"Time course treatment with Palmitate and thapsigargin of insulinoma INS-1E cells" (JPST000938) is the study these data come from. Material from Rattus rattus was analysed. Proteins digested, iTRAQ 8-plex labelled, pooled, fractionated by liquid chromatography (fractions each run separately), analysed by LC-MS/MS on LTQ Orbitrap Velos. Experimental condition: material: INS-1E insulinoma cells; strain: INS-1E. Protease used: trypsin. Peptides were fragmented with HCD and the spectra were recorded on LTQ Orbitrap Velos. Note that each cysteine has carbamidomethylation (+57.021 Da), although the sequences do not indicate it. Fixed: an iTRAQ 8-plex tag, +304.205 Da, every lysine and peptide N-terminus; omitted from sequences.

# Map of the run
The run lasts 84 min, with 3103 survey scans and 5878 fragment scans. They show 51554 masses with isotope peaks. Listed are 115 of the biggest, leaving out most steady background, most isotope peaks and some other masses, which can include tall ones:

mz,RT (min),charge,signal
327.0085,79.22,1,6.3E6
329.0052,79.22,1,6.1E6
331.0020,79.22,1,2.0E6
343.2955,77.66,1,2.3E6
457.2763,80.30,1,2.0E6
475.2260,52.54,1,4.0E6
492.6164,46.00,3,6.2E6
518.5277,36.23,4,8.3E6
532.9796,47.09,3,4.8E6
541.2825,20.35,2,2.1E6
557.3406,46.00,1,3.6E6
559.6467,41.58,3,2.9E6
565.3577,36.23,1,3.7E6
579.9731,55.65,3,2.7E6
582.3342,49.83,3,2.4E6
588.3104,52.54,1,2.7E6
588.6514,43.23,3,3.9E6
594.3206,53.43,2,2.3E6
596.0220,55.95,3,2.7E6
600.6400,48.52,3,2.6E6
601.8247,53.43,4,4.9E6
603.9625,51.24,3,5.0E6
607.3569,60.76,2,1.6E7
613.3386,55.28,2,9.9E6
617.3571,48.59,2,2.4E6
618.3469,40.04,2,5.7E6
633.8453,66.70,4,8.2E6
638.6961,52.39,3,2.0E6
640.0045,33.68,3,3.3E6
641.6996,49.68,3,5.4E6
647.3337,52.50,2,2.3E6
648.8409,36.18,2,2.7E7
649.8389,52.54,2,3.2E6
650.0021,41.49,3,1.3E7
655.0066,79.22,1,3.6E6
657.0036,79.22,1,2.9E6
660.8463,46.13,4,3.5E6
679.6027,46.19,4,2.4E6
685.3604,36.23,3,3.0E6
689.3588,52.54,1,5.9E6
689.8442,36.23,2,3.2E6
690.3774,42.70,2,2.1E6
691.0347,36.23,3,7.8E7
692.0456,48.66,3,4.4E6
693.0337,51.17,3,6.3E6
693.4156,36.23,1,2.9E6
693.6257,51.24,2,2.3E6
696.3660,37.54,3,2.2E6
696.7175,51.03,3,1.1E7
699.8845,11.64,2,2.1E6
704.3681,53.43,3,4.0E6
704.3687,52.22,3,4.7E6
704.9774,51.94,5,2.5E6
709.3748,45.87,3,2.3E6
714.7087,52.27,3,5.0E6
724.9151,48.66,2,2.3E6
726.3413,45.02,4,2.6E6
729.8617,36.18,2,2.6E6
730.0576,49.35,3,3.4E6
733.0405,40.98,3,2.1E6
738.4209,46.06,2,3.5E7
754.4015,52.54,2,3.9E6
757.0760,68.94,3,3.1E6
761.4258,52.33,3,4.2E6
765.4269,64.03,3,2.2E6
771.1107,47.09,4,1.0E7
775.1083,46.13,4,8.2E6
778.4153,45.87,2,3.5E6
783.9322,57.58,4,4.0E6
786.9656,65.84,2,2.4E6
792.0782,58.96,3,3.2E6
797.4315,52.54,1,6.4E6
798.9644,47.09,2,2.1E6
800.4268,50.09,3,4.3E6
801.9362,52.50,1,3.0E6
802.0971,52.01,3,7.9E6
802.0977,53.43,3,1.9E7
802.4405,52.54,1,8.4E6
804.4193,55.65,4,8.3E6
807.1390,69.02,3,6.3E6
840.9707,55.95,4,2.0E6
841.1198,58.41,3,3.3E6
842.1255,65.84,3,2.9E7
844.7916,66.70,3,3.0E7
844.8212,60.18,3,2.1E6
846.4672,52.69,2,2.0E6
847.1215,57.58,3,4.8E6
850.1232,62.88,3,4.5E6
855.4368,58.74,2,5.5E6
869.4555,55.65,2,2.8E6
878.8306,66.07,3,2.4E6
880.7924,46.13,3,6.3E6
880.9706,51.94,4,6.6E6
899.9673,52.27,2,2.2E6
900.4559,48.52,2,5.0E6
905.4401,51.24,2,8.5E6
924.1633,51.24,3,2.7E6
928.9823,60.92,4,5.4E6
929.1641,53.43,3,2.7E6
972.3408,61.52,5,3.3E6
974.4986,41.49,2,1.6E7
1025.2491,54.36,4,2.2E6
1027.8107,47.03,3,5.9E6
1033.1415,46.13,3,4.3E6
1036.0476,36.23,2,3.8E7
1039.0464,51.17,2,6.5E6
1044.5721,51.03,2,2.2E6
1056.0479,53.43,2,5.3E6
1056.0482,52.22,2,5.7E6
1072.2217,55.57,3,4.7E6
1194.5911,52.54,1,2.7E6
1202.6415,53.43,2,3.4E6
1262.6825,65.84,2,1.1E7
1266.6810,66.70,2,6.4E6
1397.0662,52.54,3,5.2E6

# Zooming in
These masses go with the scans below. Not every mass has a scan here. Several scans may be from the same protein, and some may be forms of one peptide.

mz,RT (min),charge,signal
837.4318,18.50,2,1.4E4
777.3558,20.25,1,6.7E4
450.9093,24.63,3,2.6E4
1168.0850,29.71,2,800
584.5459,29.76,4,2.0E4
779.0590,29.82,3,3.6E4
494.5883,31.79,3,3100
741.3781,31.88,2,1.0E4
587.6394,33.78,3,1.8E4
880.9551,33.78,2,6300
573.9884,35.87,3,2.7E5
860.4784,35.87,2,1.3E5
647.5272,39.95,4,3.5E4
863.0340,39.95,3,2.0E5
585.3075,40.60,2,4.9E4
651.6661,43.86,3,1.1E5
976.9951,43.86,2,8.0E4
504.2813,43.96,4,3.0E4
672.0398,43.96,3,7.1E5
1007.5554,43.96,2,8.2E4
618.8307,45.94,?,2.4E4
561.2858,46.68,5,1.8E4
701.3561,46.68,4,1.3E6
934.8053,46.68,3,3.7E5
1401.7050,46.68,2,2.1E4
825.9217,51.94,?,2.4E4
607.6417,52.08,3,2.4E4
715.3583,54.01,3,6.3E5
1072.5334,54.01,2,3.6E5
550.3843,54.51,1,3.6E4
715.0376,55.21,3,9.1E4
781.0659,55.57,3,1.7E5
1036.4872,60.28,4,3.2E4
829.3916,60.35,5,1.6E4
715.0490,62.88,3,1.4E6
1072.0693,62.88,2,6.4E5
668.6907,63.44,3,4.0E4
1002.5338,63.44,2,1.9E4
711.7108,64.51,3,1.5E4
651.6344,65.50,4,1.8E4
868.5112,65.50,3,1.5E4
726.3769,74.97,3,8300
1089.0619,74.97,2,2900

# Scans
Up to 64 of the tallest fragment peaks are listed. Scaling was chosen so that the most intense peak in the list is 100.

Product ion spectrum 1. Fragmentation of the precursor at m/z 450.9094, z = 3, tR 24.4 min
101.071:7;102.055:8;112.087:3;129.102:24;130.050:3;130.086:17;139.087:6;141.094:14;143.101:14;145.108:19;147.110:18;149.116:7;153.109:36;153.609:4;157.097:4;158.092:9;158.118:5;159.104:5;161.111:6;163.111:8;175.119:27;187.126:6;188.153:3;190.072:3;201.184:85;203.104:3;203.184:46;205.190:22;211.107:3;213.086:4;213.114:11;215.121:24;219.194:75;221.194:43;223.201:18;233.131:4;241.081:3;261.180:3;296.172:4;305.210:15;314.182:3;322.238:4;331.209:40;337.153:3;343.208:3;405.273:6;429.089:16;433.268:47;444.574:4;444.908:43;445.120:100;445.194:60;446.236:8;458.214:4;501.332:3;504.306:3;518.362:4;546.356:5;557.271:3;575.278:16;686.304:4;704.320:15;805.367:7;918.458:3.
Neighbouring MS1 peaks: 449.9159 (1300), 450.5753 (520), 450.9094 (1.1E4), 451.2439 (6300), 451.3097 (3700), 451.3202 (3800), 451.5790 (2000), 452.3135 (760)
Peak assignments:
175.119,y(1) +R
331.209,y(3) +GV
446.236,y(4) +D
575.278,y(5) +E
704.320,y(6) +E
805.367,y(7) +T
918.458,y(8) +L
433.268,b(1) +Q
546.356,b(2) +L
158.092,y(1)-NH3
314.182,y(3)-NH3
557.271,y(5)-H2O
686.304,y(6)-H2O
405.273,a(1)
518.362,a(2)
444.908,precursor-H2O^3
101.071,immonium Q
102.055,immonium E
112.087,immonium R-NH3
305.210,tag ion
Best hit: QLTEEDGVR
Confidence: near certain
Also possible: none close

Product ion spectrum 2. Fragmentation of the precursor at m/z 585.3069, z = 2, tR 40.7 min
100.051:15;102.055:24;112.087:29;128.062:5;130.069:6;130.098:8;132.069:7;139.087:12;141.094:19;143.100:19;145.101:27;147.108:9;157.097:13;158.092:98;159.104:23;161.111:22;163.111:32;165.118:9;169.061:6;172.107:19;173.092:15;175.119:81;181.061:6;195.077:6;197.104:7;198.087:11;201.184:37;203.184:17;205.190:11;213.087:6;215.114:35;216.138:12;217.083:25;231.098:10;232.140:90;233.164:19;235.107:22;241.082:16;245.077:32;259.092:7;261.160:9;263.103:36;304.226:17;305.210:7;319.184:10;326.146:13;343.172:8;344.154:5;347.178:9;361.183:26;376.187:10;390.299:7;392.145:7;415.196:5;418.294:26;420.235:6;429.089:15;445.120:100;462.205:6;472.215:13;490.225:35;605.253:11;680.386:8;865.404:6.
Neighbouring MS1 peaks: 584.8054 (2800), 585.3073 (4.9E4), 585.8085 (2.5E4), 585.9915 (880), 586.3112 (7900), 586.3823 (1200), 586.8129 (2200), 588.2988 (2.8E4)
Peak assignments:
175.119,y(1) +R
232.140,y(2) +G
361.183,y(3) +E
490.225,y(4) +E
605.253,y(5) +D
418.294,b(1) +L
680.386,b(3) +FD
158.092,y(1)-NH3
215.114,y(2)-NH3
343.172,y(3)-H2O
344.154,y(3)-NH3
472.215,y(4)-H2O
390.299,a(1)
392.145,internal FDE
102.055,immonium E
112.087,immonium R-NH3
305.210,tag ion
Best hit: LFDEEGR
Confidence: very likely
Also possible: none close

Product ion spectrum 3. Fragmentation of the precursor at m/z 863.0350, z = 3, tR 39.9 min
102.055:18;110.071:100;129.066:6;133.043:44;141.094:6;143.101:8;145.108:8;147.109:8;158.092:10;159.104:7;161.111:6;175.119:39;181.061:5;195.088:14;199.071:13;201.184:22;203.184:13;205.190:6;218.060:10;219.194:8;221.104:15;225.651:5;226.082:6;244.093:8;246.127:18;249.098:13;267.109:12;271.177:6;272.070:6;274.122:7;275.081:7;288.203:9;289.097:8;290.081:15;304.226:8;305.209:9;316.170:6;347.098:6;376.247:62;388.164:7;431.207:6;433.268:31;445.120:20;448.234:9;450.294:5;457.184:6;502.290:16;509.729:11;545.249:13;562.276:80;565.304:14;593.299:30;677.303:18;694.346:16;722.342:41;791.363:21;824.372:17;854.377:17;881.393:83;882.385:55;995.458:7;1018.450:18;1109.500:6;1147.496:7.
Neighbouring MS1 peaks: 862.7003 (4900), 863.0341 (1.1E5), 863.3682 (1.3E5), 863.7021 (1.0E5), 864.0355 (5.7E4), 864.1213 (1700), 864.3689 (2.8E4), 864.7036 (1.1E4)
Peak assignments:
175.119,y(1) +R
288.203,y(2) +L
448.234,y(3) +C
562.276,y(4) +N
677.303,y(5) +D
824.372,y(6) +F
881.393,y(7) +G
1018.450,y(8) +H
509.729,y(8)^2
1147.496,y(9) +E
376.247,b(1) +A
433.268,b(2) +G
593.299,b(3) +C
722.342,b(4) +E
995.458,b(6) +CL
1109.500,b(7) +N
158.092,y(1)-NH3
271.177,y(2)-NH3
431.207,y(3)-NH3
545.249,y(4)-NH3
565.304,a(3)
694.346,a(4)
195.088,internal HG
218.060,internal GC
226.082,internal NE-H2O
244.093,internal NE
246.127,internal CL-CO
249.098,internal EH-H2O
267.109,internal EH
272.070,internal CE-H2O
274.122,internal CL
275.081,internal NC
290.081,internal CE
347.098,internal GCE
388.164,internal CLN
457.184,internal HGFD
102.055,immonium E
110.071,immonium H
133.043,immonium C(cam)
305.209,tag ion
882.385,y(7)+i
Best hit: AGCECLNESDEHGFDNCLR
Confidence: near certain
Also possible: none close

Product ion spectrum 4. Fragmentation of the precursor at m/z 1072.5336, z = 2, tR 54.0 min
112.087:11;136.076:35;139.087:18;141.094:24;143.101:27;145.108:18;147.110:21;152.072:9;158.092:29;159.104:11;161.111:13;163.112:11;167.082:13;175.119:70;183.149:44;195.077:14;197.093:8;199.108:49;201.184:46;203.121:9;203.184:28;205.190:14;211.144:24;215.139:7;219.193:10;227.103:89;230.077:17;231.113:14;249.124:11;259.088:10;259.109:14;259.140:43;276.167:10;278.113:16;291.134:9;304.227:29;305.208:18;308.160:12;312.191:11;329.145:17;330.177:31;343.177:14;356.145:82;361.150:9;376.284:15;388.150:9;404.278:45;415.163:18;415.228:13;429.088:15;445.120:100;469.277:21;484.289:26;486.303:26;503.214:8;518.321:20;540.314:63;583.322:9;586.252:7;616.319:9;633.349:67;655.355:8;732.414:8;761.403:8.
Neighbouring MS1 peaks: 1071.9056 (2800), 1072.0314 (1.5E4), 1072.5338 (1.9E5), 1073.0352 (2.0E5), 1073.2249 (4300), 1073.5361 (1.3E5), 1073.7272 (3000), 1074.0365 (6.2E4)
Peak assignments:
175.119,y(1) +R
276.167,y(2) +T
486.303,y(4) +PL
404.278,b(1) +V
518.321,b(2) +N
633.349,b(3) +D
732.414,b(4) +V
158.092,y(1)-NH3
259.140,y(2)-NH3
469.277,y(4)-NH3
583.322,y(5)-NH3
616.319,b(3)-NH3
376.284,a(1)
312.191,internal PLT
329.145,internal NDV
356.145,internal PEE
503.214,internal PEEF
112.087,immonium R-NH3
136.076,immonium Y
305.208,tag ion
Best hit: VNDVPEEFM[+15.9949]YNPLTR
Confidence: near certain
Also possible: none close

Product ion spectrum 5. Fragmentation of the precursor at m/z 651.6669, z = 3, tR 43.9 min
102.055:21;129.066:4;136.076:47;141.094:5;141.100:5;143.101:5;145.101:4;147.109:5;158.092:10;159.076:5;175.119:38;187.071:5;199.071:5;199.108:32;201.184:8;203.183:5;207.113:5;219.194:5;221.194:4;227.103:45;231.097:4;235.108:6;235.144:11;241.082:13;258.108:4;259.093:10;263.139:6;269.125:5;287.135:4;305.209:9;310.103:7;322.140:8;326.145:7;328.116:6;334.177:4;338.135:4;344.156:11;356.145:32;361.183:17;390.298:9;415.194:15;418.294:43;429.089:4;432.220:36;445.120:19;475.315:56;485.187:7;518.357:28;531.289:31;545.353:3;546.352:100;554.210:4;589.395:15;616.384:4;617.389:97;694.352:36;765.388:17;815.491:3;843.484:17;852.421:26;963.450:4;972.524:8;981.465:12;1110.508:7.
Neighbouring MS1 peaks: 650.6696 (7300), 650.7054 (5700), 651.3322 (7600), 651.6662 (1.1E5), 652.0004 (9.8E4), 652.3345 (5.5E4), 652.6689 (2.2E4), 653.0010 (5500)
Peak assignments:
175.119,y(1) +R
361.183,y(3) +GE
432.220,y(4) +A
531.289,y(5) +V
694.352,y(6) +Y
765.388,y(7) +A
852.421,y(8) +S
981.465,y(9) +E
1110.508,y(10) +E
418.294,b(1) +L
475.315,b(2) +G
546.352,b(3) +A
617.389,b(4) +A
843.484,b(6) +PE
972.524,b(7) +E
158.092,y(1)-NH3
287.135,y(2)-NH3
344.156,y(3)-NH3
415.194,y(4)-NH3
963.450,y(9)-H2O
390.298,a(1)
518.357,a(3)
589.395,a(4)
815.491,a(6)
129.066,internal GA
159.076,internal SA
187.071,internal GE
199.108,internal PE-CO
207.113,internal AY-CO
227.103,internal PE
231.097,internal EE-CO
235.108,internal AY
235.144,internal YV-CO
241.082,internal EE-H2O
258.108,internal AGE
259.093,internal EE
263.139,internal YV
322.140,internal SAY
334.177,internal AYV
338.135,internal PEE-H2O
356.145,internal PEE
485.187,internal PEEE
102.055,immonium E
136.076,immonium Y
305.209,tag ion
Best hit: LGAAPEEESAYVAGER
Confidence: near certain
Also possible: none close

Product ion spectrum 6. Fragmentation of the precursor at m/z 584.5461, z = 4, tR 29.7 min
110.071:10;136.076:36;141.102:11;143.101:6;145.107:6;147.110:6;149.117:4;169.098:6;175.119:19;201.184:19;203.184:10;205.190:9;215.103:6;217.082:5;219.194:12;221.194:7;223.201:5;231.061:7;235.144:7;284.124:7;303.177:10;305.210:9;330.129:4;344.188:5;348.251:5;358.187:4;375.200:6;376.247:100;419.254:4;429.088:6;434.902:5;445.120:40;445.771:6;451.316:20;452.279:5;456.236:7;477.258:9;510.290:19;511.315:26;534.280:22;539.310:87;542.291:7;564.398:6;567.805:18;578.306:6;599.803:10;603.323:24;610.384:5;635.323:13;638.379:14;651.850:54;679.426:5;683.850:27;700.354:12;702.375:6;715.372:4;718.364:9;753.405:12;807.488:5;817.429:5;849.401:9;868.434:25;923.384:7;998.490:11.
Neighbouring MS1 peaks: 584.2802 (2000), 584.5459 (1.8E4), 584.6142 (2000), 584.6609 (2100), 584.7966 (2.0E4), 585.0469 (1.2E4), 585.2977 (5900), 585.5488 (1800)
Peak assignments:
175.119,y(1) +R
375.200,y(3) +AE
807.488,y(4) +K
542.291,y(6)^2 +EM[+15.9949]
599.803,y(7)^2 +D
635.323,y(8)^2 +A
683.850,y(9)^2 +P
456.236,y(9)^3
849.401,y(12)^2 +DDT
376.247,b(1) +A
539.310,b(2) +Y
638.379,b(3) +V
753.405,b(4) +D
868.434,b(5) +D
510.290,y(6)-CH4SO^2
567.805,y(7)-CH4SO^2
603.323,y(8)-CH4SO^2
651.850,y(9)-CH4SO^2
348.251,a(1)
511.315,a(2)
610.384,a(3)
141.102,internal PA-CO
169.098,internal PA
215.103,internal VD
217.082,internal DT
231.061,internal DD
284.124,internal PAD
330.129,internal VDD
136.076,immonium Y
305.210,tag ion
Best hit: AYVDDTPADEM[+15.9949]KAER
Confidence: near certain
Also possible: none close

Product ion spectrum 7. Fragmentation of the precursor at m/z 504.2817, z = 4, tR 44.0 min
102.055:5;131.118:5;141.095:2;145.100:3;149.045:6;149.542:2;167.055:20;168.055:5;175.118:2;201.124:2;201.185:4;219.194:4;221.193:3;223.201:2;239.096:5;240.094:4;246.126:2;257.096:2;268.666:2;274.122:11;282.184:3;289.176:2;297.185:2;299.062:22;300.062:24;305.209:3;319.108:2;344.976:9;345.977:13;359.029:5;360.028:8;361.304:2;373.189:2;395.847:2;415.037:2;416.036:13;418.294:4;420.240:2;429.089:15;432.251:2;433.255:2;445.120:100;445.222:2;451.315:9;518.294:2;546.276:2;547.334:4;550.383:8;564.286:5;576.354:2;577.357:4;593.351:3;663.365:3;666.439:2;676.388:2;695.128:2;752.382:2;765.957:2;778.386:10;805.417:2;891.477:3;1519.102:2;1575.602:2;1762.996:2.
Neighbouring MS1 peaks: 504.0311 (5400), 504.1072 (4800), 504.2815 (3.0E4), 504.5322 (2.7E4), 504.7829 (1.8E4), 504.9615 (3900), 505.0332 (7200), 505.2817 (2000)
Peak assignments:
451.315,y(1) +K
550.383,y(2) +V
676.388,y(10)^2
420.240,b(1) +D
564.286,b(3) +SG
663.365,b(4) +V
778.386,b(5) +D
891.477,b(6) +I
518.294,y(7)-NH3^2
546.276,b(3)-H2O
305.209,tag ion
Best hit: DSGVDIAAGNM[+15.9949]LVK
Confidence: very likely
Also possible: none close

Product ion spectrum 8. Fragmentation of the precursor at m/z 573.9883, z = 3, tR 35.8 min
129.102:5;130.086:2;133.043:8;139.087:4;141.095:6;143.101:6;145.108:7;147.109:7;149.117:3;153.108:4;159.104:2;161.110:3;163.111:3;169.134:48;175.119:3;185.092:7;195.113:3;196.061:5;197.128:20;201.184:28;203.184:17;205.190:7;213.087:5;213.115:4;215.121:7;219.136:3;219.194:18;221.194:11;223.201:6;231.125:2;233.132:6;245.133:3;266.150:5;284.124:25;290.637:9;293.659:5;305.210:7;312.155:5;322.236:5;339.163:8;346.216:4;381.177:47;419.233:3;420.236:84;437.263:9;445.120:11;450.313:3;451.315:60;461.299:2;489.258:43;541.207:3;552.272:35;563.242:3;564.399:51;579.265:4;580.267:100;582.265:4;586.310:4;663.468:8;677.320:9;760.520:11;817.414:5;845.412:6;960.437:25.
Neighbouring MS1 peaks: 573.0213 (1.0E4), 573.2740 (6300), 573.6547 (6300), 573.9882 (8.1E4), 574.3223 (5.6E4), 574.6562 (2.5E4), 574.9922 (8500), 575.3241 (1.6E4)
Peak assignments:
451.315,y(1) +K
564.399,y(2) +I
663.468,y(3) +V
760.520,y(4) +P
420.236,b(1) +D
580.267,b(2) +C
677.320,b(3) +P
845.412,b(5) +PA
960.437,b(6) +D
552.272,a(2)
817.414,a(5)
169.134,internal PV-CO
185.092,internal DP-CO
195.113,internal PP
197.128,internal PV
213.087,internal DP
266.150,internal PPA
284.124,internal PAD
312.155,internal DPV
381.177,internal PPAD
133.043,immonium C(cam)
305.210,tag ion
Best hit: DCPPADPVIK
Confidence: near certain
Also possible: none close

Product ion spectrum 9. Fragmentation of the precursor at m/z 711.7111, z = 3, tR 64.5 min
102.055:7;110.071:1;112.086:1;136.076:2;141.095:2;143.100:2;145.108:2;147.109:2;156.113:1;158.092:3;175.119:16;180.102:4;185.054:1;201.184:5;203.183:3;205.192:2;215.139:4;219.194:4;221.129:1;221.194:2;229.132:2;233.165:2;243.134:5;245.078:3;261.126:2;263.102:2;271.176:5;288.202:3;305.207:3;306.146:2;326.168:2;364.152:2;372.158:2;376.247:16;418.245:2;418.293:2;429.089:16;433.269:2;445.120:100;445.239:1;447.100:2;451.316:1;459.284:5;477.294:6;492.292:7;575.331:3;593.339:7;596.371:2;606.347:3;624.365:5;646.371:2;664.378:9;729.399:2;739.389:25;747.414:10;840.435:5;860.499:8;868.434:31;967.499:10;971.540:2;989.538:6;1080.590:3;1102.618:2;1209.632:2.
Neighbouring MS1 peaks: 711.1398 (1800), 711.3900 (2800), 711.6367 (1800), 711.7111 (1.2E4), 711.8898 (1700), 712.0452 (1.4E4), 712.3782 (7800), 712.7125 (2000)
Peak assignments:
175.119,y(1) +R
288.202,y(2) +L
492.292,y(4) +GF
593.339,y(5) +T
664.378,y(6) +A
376.247,b(1) +A
477.294,b(2) +T
624.365,b(3) +F
739.389,b(4) +D
868.434,b(5) +E
967.499,b(6) +V
1080.590,b(7) +L
1209.632,b(8) +E
158.092,y(1)-NH3
271.176,y(2)-NH3
418.245,y(3)-NH3
575.331,y(5)-H2O
646.371,y(6)-H2O
747.414,y(7)-CH4SO
860.499,y(8)-CH4SO
989.538,y(9)-CH4SO
1102.618,y(10)-CH4SO
459.284,b(2)-H2O
606.347,b(3)-H2O
596.371,a(3)
840.435,a(5)
215.139,internal LE-CO
243.134,internal LE
245.078,internal DE
261.126,internal LM[+15.9949]
263.102,internal FD
306.146,internal TGF
364.152,internal TFD
102.055,immonium E
112.086,immonium R-NH3
305.207,tag ion
Best hit: ATFDEVLELM[+15.9949]ATGFLR
Confidence: near certain
Also possible: none close

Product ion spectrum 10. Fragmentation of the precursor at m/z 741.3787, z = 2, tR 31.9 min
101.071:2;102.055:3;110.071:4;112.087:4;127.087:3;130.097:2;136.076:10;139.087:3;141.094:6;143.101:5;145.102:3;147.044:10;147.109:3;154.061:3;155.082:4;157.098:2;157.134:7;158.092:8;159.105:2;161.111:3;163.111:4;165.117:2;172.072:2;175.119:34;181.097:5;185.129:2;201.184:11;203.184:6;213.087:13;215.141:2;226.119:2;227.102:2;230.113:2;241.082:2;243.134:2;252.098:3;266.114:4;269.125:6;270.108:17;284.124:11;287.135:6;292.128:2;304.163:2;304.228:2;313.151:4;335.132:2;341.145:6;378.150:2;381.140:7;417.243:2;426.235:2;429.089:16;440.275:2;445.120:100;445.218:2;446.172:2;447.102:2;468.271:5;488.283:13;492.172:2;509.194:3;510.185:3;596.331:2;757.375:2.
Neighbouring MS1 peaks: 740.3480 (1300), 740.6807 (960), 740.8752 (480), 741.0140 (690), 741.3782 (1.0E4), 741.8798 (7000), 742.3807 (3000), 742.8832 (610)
Peak assignments:
175.119,y(1) +R
304.163,y(2) +E
417.243,y(3) +I
488.283,y(4) +A
757.375,y(7) +GPD
468.271,b(1) +Y
596.331,b(2) +Q
158.092,y(1)-NH3
287.135,y(2)-NH3
440.275,a(1)
266.114,internal EGP-H2O
270.108,internal GPD
284.124,internal EGP
341.145,internal GPDA
101.071,immonium Q
102.055,immonium E
112.087,immonium R-NH3
136.076,immonium Y
Best hit: YQEGPDAIER
Confidence: near certain
Also possible: none close

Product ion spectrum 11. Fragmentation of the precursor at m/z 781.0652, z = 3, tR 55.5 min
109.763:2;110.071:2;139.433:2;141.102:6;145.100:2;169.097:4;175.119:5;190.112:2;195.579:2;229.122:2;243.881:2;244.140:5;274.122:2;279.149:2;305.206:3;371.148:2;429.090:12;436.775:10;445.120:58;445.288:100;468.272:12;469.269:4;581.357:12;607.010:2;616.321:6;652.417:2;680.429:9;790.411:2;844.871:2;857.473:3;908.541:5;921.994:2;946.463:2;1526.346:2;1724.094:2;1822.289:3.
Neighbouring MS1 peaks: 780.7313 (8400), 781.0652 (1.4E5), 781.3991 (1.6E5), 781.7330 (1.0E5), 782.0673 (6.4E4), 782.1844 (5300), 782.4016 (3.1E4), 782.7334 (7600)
Peak assignments: no assignments
Best hit: unknown

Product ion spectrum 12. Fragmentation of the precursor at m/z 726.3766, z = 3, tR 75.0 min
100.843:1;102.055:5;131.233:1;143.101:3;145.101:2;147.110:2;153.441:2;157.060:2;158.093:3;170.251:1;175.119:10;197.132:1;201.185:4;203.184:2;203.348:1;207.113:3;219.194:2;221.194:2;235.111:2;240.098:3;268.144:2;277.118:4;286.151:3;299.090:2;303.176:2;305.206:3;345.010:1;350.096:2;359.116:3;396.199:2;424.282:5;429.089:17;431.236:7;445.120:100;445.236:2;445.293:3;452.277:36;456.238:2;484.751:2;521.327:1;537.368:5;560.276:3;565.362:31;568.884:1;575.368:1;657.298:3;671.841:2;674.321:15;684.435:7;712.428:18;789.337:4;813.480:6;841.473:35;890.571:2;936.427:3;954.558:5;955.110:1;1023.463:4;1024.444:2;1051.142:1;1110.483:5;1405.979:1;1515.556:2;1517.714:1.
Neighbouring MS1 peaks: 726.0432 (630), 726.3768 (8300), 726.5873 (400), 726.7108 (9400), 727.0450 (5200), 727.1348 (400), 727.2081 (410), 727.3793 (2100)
Peak assignments:
175.119,y(1) +R
303.176,y(2) +Q
431.236,y(3) +Q
560.276,y(4) +E
674.321,y(5) +N
789.337,y(6) +D
936.427,y(7) +F
1023.463,y(8) +S
1110.483,y(9) +S
452.277,b(1) +F
565.362,b(2) +L
712.428,b(3) +F
841.473,b(4) +E
954.558,b(5) +I
158.093,y(1)-NH3
286.151,y(2)-NH3
657.298,y(5)-NH3
424.282,a(1)
537.368,a(2)
684.435,a(3)
813.480,a(4)
207.113,internal SF-CO
235.111,internal SF
277.118,internal FE
359.116,internal DNE
102.055,immonium E
305.206,tag ion
Best hit: FLFEILSSFDNEQQR
Confidence: near certain
Also possible: none close

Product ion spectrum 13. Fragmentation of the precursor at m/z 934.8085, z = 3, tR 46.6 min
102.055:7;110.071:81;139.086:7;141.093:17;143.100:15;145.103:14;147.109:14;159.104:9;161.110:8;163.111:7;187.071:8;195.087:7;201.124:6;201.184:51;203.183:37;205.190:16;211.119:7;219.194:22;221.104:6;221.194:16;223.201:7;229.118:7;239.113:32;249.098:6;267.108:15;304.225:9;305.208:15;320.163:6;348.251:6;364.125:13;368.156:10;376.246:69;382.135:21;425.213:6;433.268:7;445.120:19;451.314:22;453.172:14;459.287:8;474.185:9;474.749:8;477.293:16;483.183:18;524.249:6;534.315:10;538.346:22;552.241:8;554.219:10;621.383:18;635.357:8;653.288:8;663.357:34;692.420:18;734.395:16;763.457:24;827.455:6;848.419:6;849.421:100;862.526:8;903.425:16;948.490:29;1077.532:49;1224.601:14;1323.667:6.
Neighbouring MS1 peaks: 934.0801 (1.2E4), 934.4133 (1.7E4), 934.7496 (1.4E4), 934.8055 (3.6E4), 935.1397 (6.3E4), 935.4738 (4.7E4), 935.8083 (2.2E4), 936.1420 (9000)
Peak assignments:
451.314,y(1) +K
538.346,y(2) +S
827.455,y(5) +AAM[+15.9949]
376.246,b(1) +A
477.293,b(2) +T
534.315,b(3) +G
663.357,b(4) +E
734.395,b(5) +A
849.421,b(6) +D
948.490,b(7) +V
1077.532,b(8) +E
1224.601,b(9) +F
1323.667,b(10) +V
903.425,b(14)^2
621.383,y(3)-CH4SO
692.420,y(4)-CH4SO
763.457,y(5)-CH4SO
862.526,y(6)-CH4SO
459.287,b(2)-H2O
348.251,a(1)
635.357,a(4)
187.071,internal GE
201.124,internal VT
211.119,internal TH-CO
221.104,internal TH-H2O
229.118,internal VE
239.113,internal TH
249.098,internal HE-H2O
267.108,internal HE
364.125,internal HED-H2O
368.156,internal THE
382.135,internal HED
453.172,internal HEDA
483.183,internal THED
102.055,immonium E
110.071,immonium H
305.208,tag ion
Best hit: ATGEADVEFVTHEDAVAAM[+15.9949]SK
Confidence: near certain
Also possible: none close

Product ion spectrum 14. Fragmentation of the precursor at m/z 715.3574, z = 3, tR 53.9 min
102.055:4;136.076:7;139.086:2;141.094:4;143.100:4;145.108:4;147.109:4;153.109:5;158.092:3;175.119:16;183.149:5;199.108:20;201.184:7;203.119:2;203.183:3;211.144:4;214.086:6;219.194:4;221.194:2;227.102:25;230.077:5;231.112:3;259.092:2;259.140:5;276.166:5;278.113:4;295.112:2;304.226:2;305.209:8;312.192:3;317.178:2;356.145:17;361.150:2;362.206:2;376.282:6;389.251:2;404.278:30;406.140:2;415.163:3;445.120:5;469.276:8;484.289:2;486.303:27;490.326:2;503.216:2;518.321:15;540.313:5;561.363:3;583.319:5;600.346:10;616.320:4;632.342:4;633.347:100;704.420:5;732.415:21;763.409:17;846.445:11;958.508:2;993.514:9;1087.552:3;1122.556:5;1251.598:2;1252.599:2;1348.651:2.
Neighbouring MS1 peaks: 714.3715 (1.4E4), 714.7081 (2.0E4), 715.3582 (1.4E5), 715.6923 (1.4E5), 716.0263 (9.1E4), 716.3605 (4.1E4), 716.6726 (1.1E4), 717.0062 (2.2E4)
The same neutral mass as scan 4, at another charge and at about the same time. Recurring here: that scan's b(1), b(2), b(3), b(4), y(1), y(2) and y(4).
Peak assignments:
175.119,y(1) +R
276.166,y(2) +T
389.251,y(3) +L
486.303,y(4) +P
600.346,y(5) +N
763.409,y(6) +Y
404.278,b(1) +V
518.321,b(2) +N
633.347,b(3) +D
732.415,b(4) +V
958.508,b(6) +PE
1087.552,b(7) +E
158.092,y(1)-NH3
259.140,y(2)-NH3
469.276,y(4)-NH3
583.319,y(5)-NH3
846.445,y(7)-CH4SO
993.514,y(8)-CH4SO
1122.556,y(9)-CH4SO
1251.598,y(10)-CH4SO
1348.651,y(11)-CH4SO
616.320,b(3)-NH3
376.282,a(1)
490.326,a(2)
704.420,a(4)
183.149,internal PL-CO
199.108,internal PE-CO
211.144,internal PL
227.102,internal PE
230.077,internal ND
259.092,internal EE
278.113,internal YN
295.112,internal FM[+15.9949]
312.192,internal PLT
356.145,internal PEE
503.216,internal PEEF
102.055,immonium E
136.076,immonium Y
305.209,tag ion
1252.599,y(10)-CH4SO+i
Best hit: VNDVPEEFM[+15.9949]YNPLTR
Confidence: near certain
Also possible: none close

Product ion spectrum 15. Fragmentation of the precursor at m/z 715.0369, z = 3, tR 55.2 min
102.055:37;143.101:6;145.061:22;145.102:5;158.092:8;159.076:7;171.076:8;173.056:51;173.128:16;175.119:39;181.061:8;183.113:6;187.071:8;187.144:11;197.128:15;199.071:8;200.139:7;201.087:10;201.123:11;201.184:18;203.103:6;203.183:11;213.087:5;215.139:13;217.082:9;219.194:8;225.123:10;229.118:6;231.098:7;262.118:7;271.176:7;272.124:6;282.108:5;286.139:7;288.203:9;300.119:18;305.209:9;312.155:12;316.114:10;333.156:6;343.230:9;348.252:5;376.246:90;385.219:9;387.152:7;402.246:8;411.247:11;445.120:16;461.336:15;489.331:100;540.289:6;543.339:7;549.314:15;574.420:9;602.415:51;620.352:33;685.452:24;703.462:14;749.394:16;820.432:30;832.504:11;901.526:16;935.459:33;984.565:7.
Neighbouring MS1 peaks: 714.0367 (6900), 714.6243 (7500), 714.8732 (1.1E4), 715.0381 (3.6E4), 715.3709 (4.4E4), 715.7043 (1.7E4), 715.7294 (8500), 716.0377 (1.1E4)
Peak assignments: no assignments
Best hit: unknown

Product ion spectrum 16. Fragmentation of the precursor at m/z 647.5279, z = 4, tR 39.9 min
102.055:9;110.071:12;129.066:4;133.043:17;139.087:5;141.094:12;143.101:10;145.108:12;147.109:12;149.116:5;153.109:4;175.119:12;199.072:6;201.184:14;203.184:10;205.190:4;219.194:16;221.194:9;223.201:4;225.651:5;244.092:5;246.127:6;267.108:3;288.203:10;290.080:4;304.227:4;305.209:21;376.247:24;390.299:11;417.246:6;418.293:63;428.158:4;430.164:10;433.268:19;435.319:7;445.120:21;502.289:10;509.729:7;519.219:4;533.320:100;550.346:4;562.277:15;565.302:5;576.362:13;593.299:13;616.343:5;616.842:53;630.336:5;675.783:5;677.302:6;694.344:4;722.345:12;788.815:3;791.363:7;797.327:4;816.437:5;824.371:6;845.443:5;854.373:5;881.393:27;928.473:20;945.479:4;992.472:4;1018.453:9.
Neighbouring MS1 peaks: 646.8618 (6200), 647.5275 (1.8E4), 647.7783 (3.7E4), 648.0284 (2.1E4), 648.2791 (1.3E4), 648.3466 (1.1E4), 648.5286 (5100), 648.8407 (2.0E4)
The same neutral mass as scan 3, at another charge and at about the same time. Shared peaks include that scan's y(1), y(2), y(4), y(5), y(6), y(7), y(8) and y(8)^2.
Peak assignments:
175.119,y(1) +R
288.203,y(2) +L
562.277,y(4) +NC
677.302,y(5) +D
824.371,y(6) +F
881.393,y(7) +G
1018.453,y(8) +H
509.729,y(8)^2
376.247,b(1) +A
433.268,b(2) +G
593.299,b(3) +C
722.345,b(4) +E
565.302,a(3)
694.344,a(4)
102.055,immonium E
110.071,immonium H
133.043,immonium C(cam)
305.209,tag ion
Best hit: AGCECLNESDEHGFDNCLR
Confidence: near certain
Also possible: none close

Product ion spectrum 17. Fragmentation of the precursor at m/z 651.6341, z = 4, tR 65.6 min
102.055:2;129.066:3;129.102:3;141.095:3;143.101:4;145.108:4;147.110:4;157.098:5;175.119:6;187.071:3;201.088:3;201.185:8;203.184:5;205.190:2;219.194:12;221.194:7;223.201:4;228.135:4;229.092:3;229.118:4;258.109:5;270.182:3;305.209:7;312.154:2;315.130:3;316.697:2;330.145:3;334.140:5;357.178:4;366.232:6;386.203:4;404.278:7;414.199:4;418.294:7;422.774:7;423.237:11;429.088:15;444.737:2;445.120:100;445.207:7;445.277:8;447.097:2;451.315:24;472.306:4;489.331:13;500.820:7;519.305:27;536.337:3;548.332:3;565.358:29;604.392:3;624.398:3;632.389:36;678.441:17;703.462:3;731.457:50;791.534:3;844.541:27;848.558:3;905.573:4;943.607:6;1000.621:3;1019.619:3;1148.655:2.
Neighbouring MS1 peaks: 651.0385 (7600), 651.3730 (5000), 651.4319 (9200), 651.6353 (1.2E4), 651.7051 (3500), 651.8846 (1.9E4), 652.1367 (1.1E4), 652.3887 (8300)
Peak assignments:
451.315,y(1) +K
565.358,y(2) +N
678.441,y(3) +I
791.534,y(4) +I
848.558,y(5) +G
905.573,y(6) +G
1019.619,y(7) +N
1148.655,y(8) +E
404.278,b(1) +V
519.305,b(2) +D
632.389,b(3) +L
731.457,b(4) +V
844.541,b(5) +I
943.607,b(6) +V
1000.621,b(7) +G
548.332,y(2)-NH3
604.392,a(3)
703.462,a(4)
129.066,internal GA
129.102,internal VG-CO
157.098,internal VG
187.071,internal EG
201.088,internal AE
228.135,internal IN
229.092,internal NGG
229.118,internal DL
258.109,internal GAE
270.182,internal IVG
315.130,internal GAEG
357.178,internal VGAE
102.055,immonium E
305.209,tag ion
Best hit: VDLVIVGAEGVVENGGIINK
Confidence: near certain
Also possible: none close

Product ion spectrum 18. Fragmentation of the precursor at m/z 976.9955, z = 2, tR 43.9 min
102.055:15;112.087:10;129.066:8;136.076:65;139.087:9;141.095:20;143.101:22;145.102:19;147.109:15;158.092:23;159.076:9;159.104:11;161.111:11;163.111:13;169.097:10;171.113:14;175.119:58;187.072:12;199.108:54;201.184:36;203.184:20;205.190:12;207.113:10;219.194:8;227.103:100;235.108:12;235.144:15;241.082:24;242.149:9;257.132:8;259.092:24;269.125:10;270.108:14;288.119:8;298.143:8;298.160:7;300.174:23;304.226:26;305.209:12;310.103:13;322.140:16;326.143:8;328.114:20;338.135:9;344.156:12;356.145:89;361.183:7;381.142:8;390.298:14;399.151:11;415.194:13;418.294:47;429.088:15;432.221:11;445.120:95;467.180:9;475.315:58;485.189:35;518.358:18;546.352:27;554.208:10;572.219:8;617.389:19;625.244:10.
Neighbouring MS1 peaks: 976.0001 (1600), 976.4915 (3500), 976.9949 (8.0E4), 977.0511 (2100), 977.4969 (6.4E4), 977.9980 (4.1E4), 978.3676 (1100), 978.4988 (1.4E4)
Same neutral mass as scan 5, at another charge and at about the same time. Shared peaks include scan 5's b(1), b(2), b(3), b(4), y(1), y(3) and y(4).
Peak assignments:
175.119,y(1) +R
361.183,y(3) +GE
432.221,y(4) +A
418.294,b(1) +L
475.315,b(2) +G
546.352,b(3) +A
617.389,b(4) +A
158.092,y(1)-NH3
344.156,y(3)-NH3
415.194,y(4)-NH3
390.298,a(1)
518.358,a(3)
270.108,internal ESA-H2O
288.119,internal ESA
298.143,internal APE
322.140,internal SAY
338.135,internal PEE-H2O
356.145,internal PEE
485.189,internal PEEE
572.219,internal PEEES
102.055,immonium E
112.087,immonium R-NH3
136.076,immonium Y
305.209,tag ion
Best hit: LGAAPEEESAYVAGER
Confidence: very likely
Also possible: none close

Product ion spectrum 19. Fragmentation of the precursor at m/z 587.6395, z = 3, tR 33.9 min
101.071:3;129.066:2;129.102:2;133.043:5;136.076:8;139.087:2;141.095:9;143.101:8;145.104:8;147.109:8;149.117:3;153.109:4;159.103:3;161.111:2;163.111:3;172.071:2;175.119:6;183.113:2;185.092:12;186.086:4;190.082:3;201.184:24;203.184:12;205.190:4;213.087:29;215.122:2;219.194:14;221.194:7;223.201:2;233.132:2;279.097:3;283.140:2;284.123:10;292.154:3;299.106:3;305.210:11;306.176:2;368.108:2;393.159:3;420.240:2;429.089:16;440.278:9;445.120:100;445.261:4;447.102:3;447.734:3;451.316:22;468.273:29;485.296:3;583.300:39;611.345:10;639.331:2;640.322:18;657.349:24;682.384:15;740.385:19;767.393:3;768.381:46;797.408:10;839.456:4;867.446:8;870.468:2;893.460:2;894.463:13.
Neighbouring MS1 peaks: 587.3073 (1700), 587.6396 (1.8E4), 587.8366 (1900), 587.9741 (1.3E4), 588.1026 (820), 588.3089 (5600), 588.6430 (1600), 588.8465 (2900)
Peak assignments:
451.316,y(1) +K
611.345,y(2) +C
306.176,y(2)^2
682.384,y(3) +A
797.408,y(4) +D
894.463,y(5) +P
447.734,y(5)^2
468.273,b(1) +Y
583.300,b(2) +D
640.322,b(3) +G
768.381,b(4) +Q
867.446,b(5) +V
440.278,a(1)
740.385,a(4)
839.456,a(5)
284.123,internal PDA
101.071,immonium Q
133.043,immonium C(cam)
136.076,immonium Y
305.210,tag ion
Best hit: YDGQVPDACK
Confidence: near certain
Also possible: none close

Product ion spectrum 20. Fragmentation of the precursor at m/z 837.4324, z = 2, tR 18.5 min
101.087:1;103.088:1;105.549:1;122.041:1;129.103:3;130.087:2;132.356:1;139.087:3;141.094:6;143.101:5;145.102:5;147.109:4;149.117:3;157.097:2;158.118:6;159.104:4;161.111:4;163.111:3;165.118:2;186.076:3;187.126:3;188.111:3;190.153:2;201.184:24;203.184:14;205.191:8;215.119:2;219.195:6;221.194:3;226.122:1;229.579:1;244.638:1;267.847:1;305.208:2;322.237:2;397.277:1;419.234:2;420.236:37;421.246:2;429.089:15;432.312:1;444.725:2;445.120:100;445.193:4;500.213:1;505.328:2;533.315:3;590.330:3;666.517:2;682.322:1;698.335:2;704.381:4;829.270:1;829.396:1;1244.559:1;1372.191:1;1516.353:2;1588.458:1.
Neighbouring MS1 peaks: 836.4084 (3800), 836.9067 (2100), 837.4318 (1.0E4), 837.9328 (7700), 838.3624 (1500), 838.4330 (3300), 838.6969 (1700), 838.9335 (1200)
Peak assignments: no assignments
Best hit: unassigned

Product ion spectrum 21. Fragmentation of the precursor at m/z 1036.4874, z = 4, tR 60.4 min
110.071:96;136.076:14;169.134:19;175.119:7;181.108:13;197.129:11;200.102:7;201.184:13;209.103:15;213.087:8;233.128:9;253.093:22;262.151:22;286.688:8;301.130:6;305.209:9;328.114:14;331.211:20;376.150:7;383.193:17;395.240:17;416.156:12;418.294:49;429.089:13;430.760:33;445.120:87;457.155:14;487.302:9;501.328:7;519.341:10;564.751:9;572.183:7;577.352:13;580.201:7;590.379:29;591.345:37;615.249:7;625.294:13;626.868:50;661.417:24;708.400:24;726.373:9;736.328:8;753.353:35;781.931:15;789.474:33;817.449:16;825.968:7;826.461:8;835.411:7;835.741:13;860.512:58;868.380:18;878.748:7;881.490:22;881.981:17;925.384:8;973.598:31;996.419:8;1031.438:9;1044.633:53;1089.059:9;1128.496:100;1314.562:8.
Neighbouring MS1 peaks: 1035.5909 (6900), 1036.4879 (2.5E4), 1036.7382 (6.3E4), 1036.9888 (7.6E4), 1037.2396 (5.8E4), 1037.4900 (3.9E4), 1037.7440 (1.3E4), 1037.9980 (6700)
Peak assignments:
175.119,y(1) +R
262.151,y(2) +S
625.294,y(5) +SFE
753.353,y(6) +Q
868.380,y(7) +D
1031.438,y(8) +Y
1128.496,y(9) +P
564.751,y(9)^2
1314.562,y(11) +AD
418.294,b(1) +I
519.341,b(2) +T
590.379,b(3) +A
661.417,b(4) +A
789.474,b(5) +Q
860.512,b(6) +A
973.598,b(7) +L
1044.633,b(8) +A
591.345,b(9)^2 +H
626.868,b(10)^2 +A
708.400,b(11)^2 +Y
781.931,b(12)^2 +F
817.449,b(13)^2 +A
881.490,b(14)^2 +Q
1089.059,b(17)^2 +YHD
726.373,b(17)^3
835.411,b(20)^3 +PDD
736.328,y(6)-NH3
501.328,b(2)-H2O
169.134,internal PV-CO
181.108,internal AH-CO
197.129,internal PV
200.102,internal AQ
209.103,internal AH
213.087,internal DP
253.093,internal HD
301.130,internal YH
328.114,internal DPD
376.150,internal DPY
383.193,internal PVAD
416.156,internal YHD
457.155,internal PDDE
110.071,immonium H
136.076,immonium Y
305.209,tag ion
835.741,b(20)^3+i
881.981,b(14)^2+i
Best hit: ITAAQALAHAYFAQYHDPDDEPVADPYDQSFESR
Confidence: near certain
Also possible: none close

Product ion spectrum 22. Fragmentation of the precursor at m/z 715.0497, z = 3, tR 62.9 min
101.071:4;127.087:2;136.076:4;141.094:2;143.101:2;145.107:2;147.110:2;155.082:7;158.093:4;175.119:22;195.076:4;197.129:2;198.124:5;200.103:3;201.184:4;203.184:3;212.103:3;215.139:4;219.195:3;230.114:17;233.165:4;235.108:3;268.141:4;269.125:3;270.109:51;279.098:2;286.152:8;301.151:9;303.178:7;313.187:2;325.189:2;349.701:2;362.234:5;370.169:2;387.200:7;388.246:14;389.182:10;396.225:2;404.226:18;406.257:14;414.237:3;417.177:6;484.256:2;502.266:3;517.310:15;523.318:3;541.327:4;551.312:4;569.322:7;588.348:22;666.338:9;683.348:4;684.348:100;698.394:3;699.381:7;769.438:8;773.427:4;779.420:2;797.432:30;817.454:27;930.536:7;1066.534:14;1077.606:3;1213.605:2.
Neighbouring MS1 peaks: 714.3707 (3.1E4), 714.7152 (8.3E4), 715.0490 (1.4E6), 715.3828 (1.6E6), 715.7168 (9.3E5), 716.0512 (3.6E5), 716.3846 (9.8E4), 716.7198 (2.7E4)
Peak assignments:
175.119,y(1) +R
303.178,y(2) +Q
404.226,y(3) +T
517.310,y(4) +L
588.348,y(5) +A
817.454,y(7) +TQ
930.536,y(8) +L
1077.606,y(9) +F
406.257,b(1) +T
569.322,b(2) +Y
684.348,b(3) +D
797.432,b(4) +L
1066.534,b(7) +PGD
1213.605,b(8) +F
158.093,y(1)-NH3
286.152,y(2)-NH3
387.200,y(3)-NH3
698.394,y(6)-H2O
699.381,y(6)-NH3
349.701,y(6)-H2O^2
551.312,b(2)-H2O
666.338,b(3)-H2O
779.420,b(4)-H2O
541.327,a(2)
769.438,a(4)
127.087,internal PG-CO
155.082,internal PG
197.129,internal LT-H2O
200.103,internal QA
212.103,internal TQ-H2O
215.139,internal LT
230.114,internal TQ
270.109,internal PGD
279.098,internal YD
301.151,internal TQA
313.187,internal QAL
414.237,internal LTQA
417.177,internal PGDF
101.071,immonium Q
136.076,immonium Y
Best hit: TYDLPGDFLTQALTQR
Confidence: near certain
Also possible: none close

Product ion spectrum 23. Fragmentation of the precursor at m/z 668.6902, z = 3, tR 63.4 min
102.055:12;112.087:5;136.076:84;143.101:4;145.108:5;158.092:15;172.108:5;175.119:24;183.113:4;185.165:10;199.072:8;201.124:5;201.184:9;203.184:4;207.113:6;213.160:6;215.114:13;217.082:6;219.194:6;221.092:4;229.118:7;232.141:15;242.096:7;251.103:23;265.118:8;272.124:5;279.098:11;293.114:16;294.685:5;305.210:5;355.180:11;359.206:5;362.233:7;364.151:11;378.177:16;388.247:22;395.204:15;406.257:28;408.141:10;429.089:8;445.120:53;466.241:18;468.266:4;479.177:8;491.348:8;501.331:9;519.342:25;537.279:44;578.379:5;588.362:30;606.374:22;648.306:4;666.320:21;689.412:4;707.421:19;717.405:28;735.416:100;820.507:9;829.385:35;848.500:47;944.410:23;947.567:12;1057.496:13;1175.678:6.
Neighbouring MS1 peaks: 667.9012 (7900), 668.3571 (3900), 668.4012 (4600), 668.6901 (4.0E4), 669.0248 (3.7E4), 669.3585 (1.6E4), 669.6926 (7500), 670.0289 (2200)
Peak assignments:
175.119,y(1) +R
232.141,y(2) +G
395.204,y(3) +Y
466.241,y(4) +A
537.279,y(5) +A
666.320,y(6) +E
829.385,y(7) +Y
944.410,y(8) +D
1057.496,y(9) +L
406.257,b(1) +T
519.342,b(2) +L
606.374,b(3) +S
735.416,b(4) +E
848.500,b(5) +L
947.567,b(6) +V
1175.678,b(8) +LD
158.092,y(1)-NH3
215.114,y(2)-NH3
378.177,y(3)-NH3
648.306,y(6)-H2O
501.331,b(2)-H2O
588.362,b(3)-H2O
717.405,b(4)-H2O
491.348,a(2)
578.379,a(3)
707.421,a(4)
820.507,a(5)
183.113,internal LS-H2O
185.165,internal LV-CO
199.072,internal SE-H2O
201.124,internal LS
213.160,internal LV
217.082,internal SE
221.092,internal YG
229.118,internal LD
251.103,internal DY-CO
265.118,internal YE-CO
272.124,internal EAA
279.098,internal DY
293.114,internal YE
364.151,internal YEA
408.141,internal DYE
479.177,internal DYEA
102.055,immonium E
112.087,immonium R-NH3
136.076,immonium Y
305.210,tag ion
Best hit: TLSELVLDYEAAYGR
Confidence: near certain
Also possible: none close

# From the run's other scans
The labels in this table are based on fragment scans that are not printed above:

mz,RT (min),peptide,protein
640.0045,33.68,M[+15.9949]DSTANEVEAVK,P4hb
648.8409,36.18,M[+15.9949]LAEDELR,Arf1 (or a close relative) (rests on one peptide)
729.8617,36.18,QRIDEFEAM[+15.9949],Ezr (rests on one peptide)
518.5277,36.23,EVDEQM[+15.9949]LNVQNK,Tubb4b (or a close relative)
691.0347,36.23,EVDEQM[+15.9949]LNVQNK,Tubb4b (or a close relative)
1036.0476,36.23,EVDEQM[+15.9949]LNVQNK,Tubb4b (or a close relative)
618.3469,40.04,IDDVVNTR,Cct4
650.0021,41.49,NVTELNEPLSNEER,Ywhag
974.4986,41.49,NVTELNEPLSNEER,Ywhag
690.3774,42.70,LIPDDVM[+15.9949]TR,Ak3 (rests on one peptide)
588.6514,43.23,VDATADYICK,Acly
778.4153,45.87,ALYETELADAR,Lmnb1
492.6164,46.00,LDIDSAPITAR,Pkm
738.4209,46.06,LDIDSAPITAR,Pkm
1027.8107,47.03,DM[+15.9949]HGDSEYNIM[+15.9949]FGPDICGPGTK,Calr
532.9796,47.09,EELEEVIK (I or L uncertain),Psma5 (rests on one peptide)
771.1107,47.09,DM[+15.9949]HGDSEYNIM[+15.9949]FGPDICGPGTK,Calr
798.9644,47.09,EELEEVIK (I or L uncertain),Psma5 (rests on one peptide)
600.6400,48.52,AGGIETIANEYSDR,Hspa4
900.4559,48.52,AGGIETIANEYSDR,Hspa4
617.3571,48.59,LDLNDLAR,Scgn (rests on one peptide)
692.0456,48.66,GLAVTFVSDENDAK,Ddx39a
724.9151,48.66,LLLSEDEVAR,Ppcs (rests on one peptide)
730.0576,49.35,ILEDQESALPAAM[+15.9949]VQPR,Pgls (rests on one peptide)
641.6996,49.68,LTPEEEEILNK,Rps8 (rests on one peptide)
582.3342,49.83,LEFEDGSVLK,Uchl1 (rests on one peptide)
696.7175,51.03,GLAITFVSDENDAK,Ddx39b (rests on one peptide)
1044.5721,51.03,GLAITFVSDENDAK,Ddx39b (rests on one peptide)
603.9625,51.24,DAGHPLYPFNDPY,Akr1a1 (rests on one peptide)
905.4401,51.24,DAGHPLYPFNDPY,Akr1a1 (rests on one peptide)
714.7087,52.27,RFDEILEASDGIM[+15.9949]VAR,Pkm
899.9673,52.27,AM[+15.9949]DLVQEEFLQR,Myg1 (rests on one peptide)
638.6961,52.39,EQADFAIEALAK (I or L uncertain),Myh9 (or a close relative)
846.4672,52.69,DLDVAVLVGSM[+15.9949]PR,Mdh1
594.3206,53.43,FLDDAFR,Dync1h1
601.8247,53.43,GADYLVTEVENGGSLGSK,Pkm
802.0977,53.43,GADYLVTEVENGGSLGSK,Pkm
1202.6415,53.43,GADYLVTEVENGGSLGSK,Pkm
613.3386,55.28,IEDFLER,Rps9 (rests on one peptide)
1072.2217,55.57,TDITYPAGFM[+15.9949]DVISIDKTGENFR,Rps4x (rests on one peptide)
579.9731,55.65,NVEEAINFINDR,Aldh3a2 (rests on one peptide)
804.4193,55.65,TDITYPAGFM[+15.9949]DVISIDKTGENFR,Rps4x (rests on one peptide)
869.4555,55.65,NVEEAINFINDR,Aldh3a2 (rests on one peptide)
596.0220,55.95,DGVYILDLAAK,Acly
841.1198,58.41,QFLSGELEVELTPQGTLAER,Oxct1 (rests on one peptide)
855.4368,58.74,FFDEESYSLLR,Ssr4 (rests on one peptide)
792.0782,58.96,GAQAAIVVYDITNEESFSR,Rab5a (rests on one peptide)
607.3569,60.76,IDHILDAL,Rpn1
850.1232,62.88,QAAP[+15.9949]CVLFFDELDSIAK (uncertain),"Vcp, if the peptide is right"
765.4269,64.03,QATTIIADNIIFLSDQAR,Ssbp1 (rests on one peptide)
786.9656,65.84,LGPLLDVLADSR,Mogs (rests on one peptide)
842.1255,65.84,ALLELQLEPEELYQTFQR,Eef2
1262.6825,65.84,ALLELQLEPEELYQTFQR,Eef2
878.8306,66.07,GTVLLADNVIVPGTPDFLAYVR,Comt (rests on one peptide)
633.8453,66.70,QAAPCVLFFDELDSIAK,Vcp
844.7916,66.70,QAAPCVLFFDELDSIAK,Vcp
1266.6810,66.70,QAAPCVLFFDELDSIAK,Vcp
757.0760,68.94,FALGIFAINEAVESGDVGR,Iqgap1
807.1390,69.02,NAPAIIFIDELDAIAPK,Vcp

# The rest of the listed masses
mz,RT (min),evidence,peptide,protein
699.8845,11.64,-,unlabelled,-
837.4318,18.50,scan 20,unlabelled,-
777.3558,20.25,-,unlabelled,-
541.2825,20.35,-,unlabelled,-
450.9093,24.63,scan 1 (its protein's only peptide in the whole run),QLTEEDGVR,Acaca (rests on one peptide)
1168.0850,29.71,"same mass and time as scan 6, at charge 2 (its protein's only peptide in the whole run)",AYVDDTPADEM[+15.9949]KAER,Eprs1 (rests on one peptide)
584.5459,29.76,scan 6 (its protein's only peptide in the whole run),AYVDDTPADEM[+15.9949]KAER,Eprs1 (rests on one peptide)
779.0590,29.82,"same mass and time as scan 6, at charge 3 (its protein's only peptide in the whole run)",AYVDDTPADEM[+15.9949]KAER,Eprs1 (rests on one peptide)
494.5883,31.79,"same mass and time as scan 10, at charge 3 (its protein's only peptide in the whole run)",YQEGPDAIER,Gpsm1 (rests on one peptide)
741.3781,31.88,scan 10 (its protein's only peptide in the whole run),YQEGPDAIER,Gpsm1 (rests on one peptide)
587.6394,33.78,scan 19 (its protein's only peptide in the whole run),YDGQVPDACK,Kcnab3 (rests on one peptide)
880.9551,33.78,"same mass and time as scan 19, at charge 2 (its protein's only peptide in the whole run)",YDGQVPDACK,Kcnab3 (rests on one peptide)
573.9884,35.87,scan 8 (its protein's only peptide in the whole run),DCPPADPVIK,Gstt1 (rests on one peptide)
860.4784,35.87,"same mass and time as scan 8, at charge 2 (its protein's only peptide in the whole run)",DCPPADPVIK,Gstt1 (rests on one peptide)
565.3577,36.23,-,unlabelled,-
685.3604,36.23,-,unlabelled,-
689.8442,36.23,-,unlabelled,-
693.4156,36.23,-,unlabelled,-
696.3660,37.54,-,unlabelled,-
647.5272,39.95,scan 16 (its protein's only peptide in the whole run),AGCECLNESDEHGFDNCLR,Txnl1 (rests on one peptide)
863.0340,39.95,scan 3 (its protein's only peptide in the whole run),AGCECLNESDEHGFDNCLR,Txnl1 (rests on one peptide)
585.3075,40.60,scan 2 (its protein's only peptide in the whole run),LFDEEGR,Ubn2 (rests on one peptide)
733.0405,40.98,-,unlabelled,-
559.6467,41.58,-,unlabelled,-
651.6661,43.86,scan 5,LGAAPEEESAYVAGER,Nsfl1c
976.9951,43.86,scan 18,LGAAPEEESAYVAGER,Nsfl1c
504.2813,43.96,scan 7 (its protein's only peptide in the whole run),DSGVDIAAGNM[+15.9949]LVK,Gart (rests on one peptide)
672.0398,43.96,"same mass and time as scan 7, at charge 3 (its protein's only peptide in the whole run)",DSGVDIAAGNM[+15.9949]LVK,Gart (rests on one peptide)
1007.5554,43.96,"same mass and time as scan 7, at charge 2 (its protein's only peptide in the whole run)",DSGVDIAAGNM[+15.9949]LVK,Gart (rests on one peptide)
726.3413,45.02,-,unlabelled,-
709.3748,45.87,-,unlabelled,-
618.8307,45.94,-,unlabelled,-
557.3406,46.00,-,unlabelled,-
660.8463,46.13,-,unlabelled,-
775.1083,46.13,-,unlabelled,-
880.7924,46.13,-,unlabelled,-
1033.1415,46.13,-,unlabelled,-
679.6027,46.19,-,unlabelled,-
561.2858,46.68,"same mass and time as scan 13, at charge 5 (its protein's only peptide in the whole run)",ATGEADVEFVTHEDAVAAM[+15.9949]SK,Hnrnph3 (rests on one peptide)
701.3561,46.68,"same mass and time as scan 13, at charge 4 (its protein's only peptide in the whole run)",ATGEADVEFVTHEDAVAAM[+15.9949]SK,Hnrnph3 (rests on one peptide)
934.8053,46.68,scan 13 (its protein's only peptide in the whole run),ATGEADVEFVTHEDAVAAM[+15.9949]SK,Hnrnph3 (rests on one peptide)
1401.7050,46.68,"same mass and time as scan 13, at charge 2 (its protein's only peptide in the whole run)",ATGEADVEFVTHEDAVAAM[+15.9949]SK,Hnrnph3 (rests on one peptide)
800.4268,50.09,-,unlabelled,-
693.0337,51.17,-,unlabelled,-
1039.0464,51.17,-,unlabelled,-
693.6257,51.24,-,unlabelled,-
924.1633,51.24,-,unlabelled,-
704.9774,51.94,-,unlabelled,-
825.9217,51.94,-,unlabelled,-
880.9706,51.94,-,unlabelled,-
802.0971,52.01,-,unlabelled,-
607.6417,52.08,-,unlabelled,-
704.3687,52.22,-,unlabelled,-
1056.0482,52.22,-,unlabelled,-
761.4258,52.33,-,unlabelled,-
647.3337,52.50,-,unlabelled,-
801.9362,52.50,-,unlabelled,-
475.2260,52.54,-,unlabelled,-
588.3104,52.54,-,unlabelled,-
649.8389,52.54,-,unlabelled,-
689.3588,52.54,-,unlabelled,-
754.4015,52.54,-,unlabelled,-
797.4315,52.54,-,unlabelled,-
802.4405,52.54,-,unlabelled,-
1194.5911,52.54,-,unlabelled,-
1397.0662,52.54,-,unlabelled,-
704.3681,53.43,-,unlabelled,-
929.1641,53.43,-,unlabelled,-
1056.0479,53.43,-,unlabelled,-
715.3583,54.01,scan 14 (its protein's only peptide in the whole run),VNDVPEEFM[+15.9949]YNPLTR,Sec24a (rests on one peptide)
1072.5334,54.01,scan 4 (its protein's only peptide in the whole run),VNDVPEEFM[+15.9949]YNPLTR,Sec24a (rests on one peptide)
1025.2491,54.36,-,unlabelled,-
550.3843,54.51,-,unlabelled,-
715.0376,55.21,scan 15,unlabelled,-
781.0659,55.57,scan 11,unlabelled,-
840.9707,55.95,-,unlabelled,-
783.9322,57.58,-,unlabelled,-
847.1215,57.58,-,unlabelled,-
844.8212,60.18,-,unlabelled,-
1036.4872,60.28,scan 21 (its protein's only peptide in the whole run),ITAAQALAHAYFAQYHDPDDEPVADPYDQSFESR,Mapk14 (rests on one peptide)
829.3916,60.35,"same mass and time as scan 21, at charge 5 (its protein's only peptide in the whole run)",ITAAQALAHAYFAQYHDPDDEPVADPYDQSFESR,Mapk14 (rests on one peptide)
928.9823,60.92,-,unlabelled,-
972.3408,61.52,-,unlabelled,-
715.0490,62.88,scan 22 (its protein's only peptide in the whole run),TYDLPGDFLTQALTQR,Ufl1 (rests on one peptide)
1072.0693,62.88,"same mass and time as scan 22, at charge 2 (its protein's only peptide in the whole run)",TYDLPGDFLTQALTQR,Ufl1 (rests on one peptide)
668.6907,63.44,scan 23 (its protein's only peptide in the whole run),TLSELVLDYEAAYGR,Vash1 (rests on one peptide)
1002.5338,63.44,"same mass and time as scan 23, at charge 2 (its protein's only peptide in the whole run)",TLSELVLDYEAAYGR,Vash1 (rests on one peptide)
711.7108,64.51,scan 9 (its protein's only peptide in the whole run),ATFDEVLELM[+15.9949]ATGFLR,Heatr5b (rests on one peptide)
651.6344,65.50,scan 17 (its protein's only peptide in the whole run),VDLVIVGAEGVVENGGIINK,Eif2b1 (rests on one peptide)
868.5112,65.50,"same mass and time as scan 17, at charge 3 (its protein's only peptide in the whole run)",VDLVIVGAEGVVENGGIINK,Eif2b1 (rests on one peptide)
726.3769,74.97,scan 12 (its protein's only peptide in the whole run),FLFEILSSFDNEQQR,Trip12 (rests on one peptide)
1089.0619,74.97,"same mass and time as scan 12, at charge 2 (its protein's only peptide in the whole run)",FLFEILSSFDNEQQR,Trip12 (rests on one peptide)
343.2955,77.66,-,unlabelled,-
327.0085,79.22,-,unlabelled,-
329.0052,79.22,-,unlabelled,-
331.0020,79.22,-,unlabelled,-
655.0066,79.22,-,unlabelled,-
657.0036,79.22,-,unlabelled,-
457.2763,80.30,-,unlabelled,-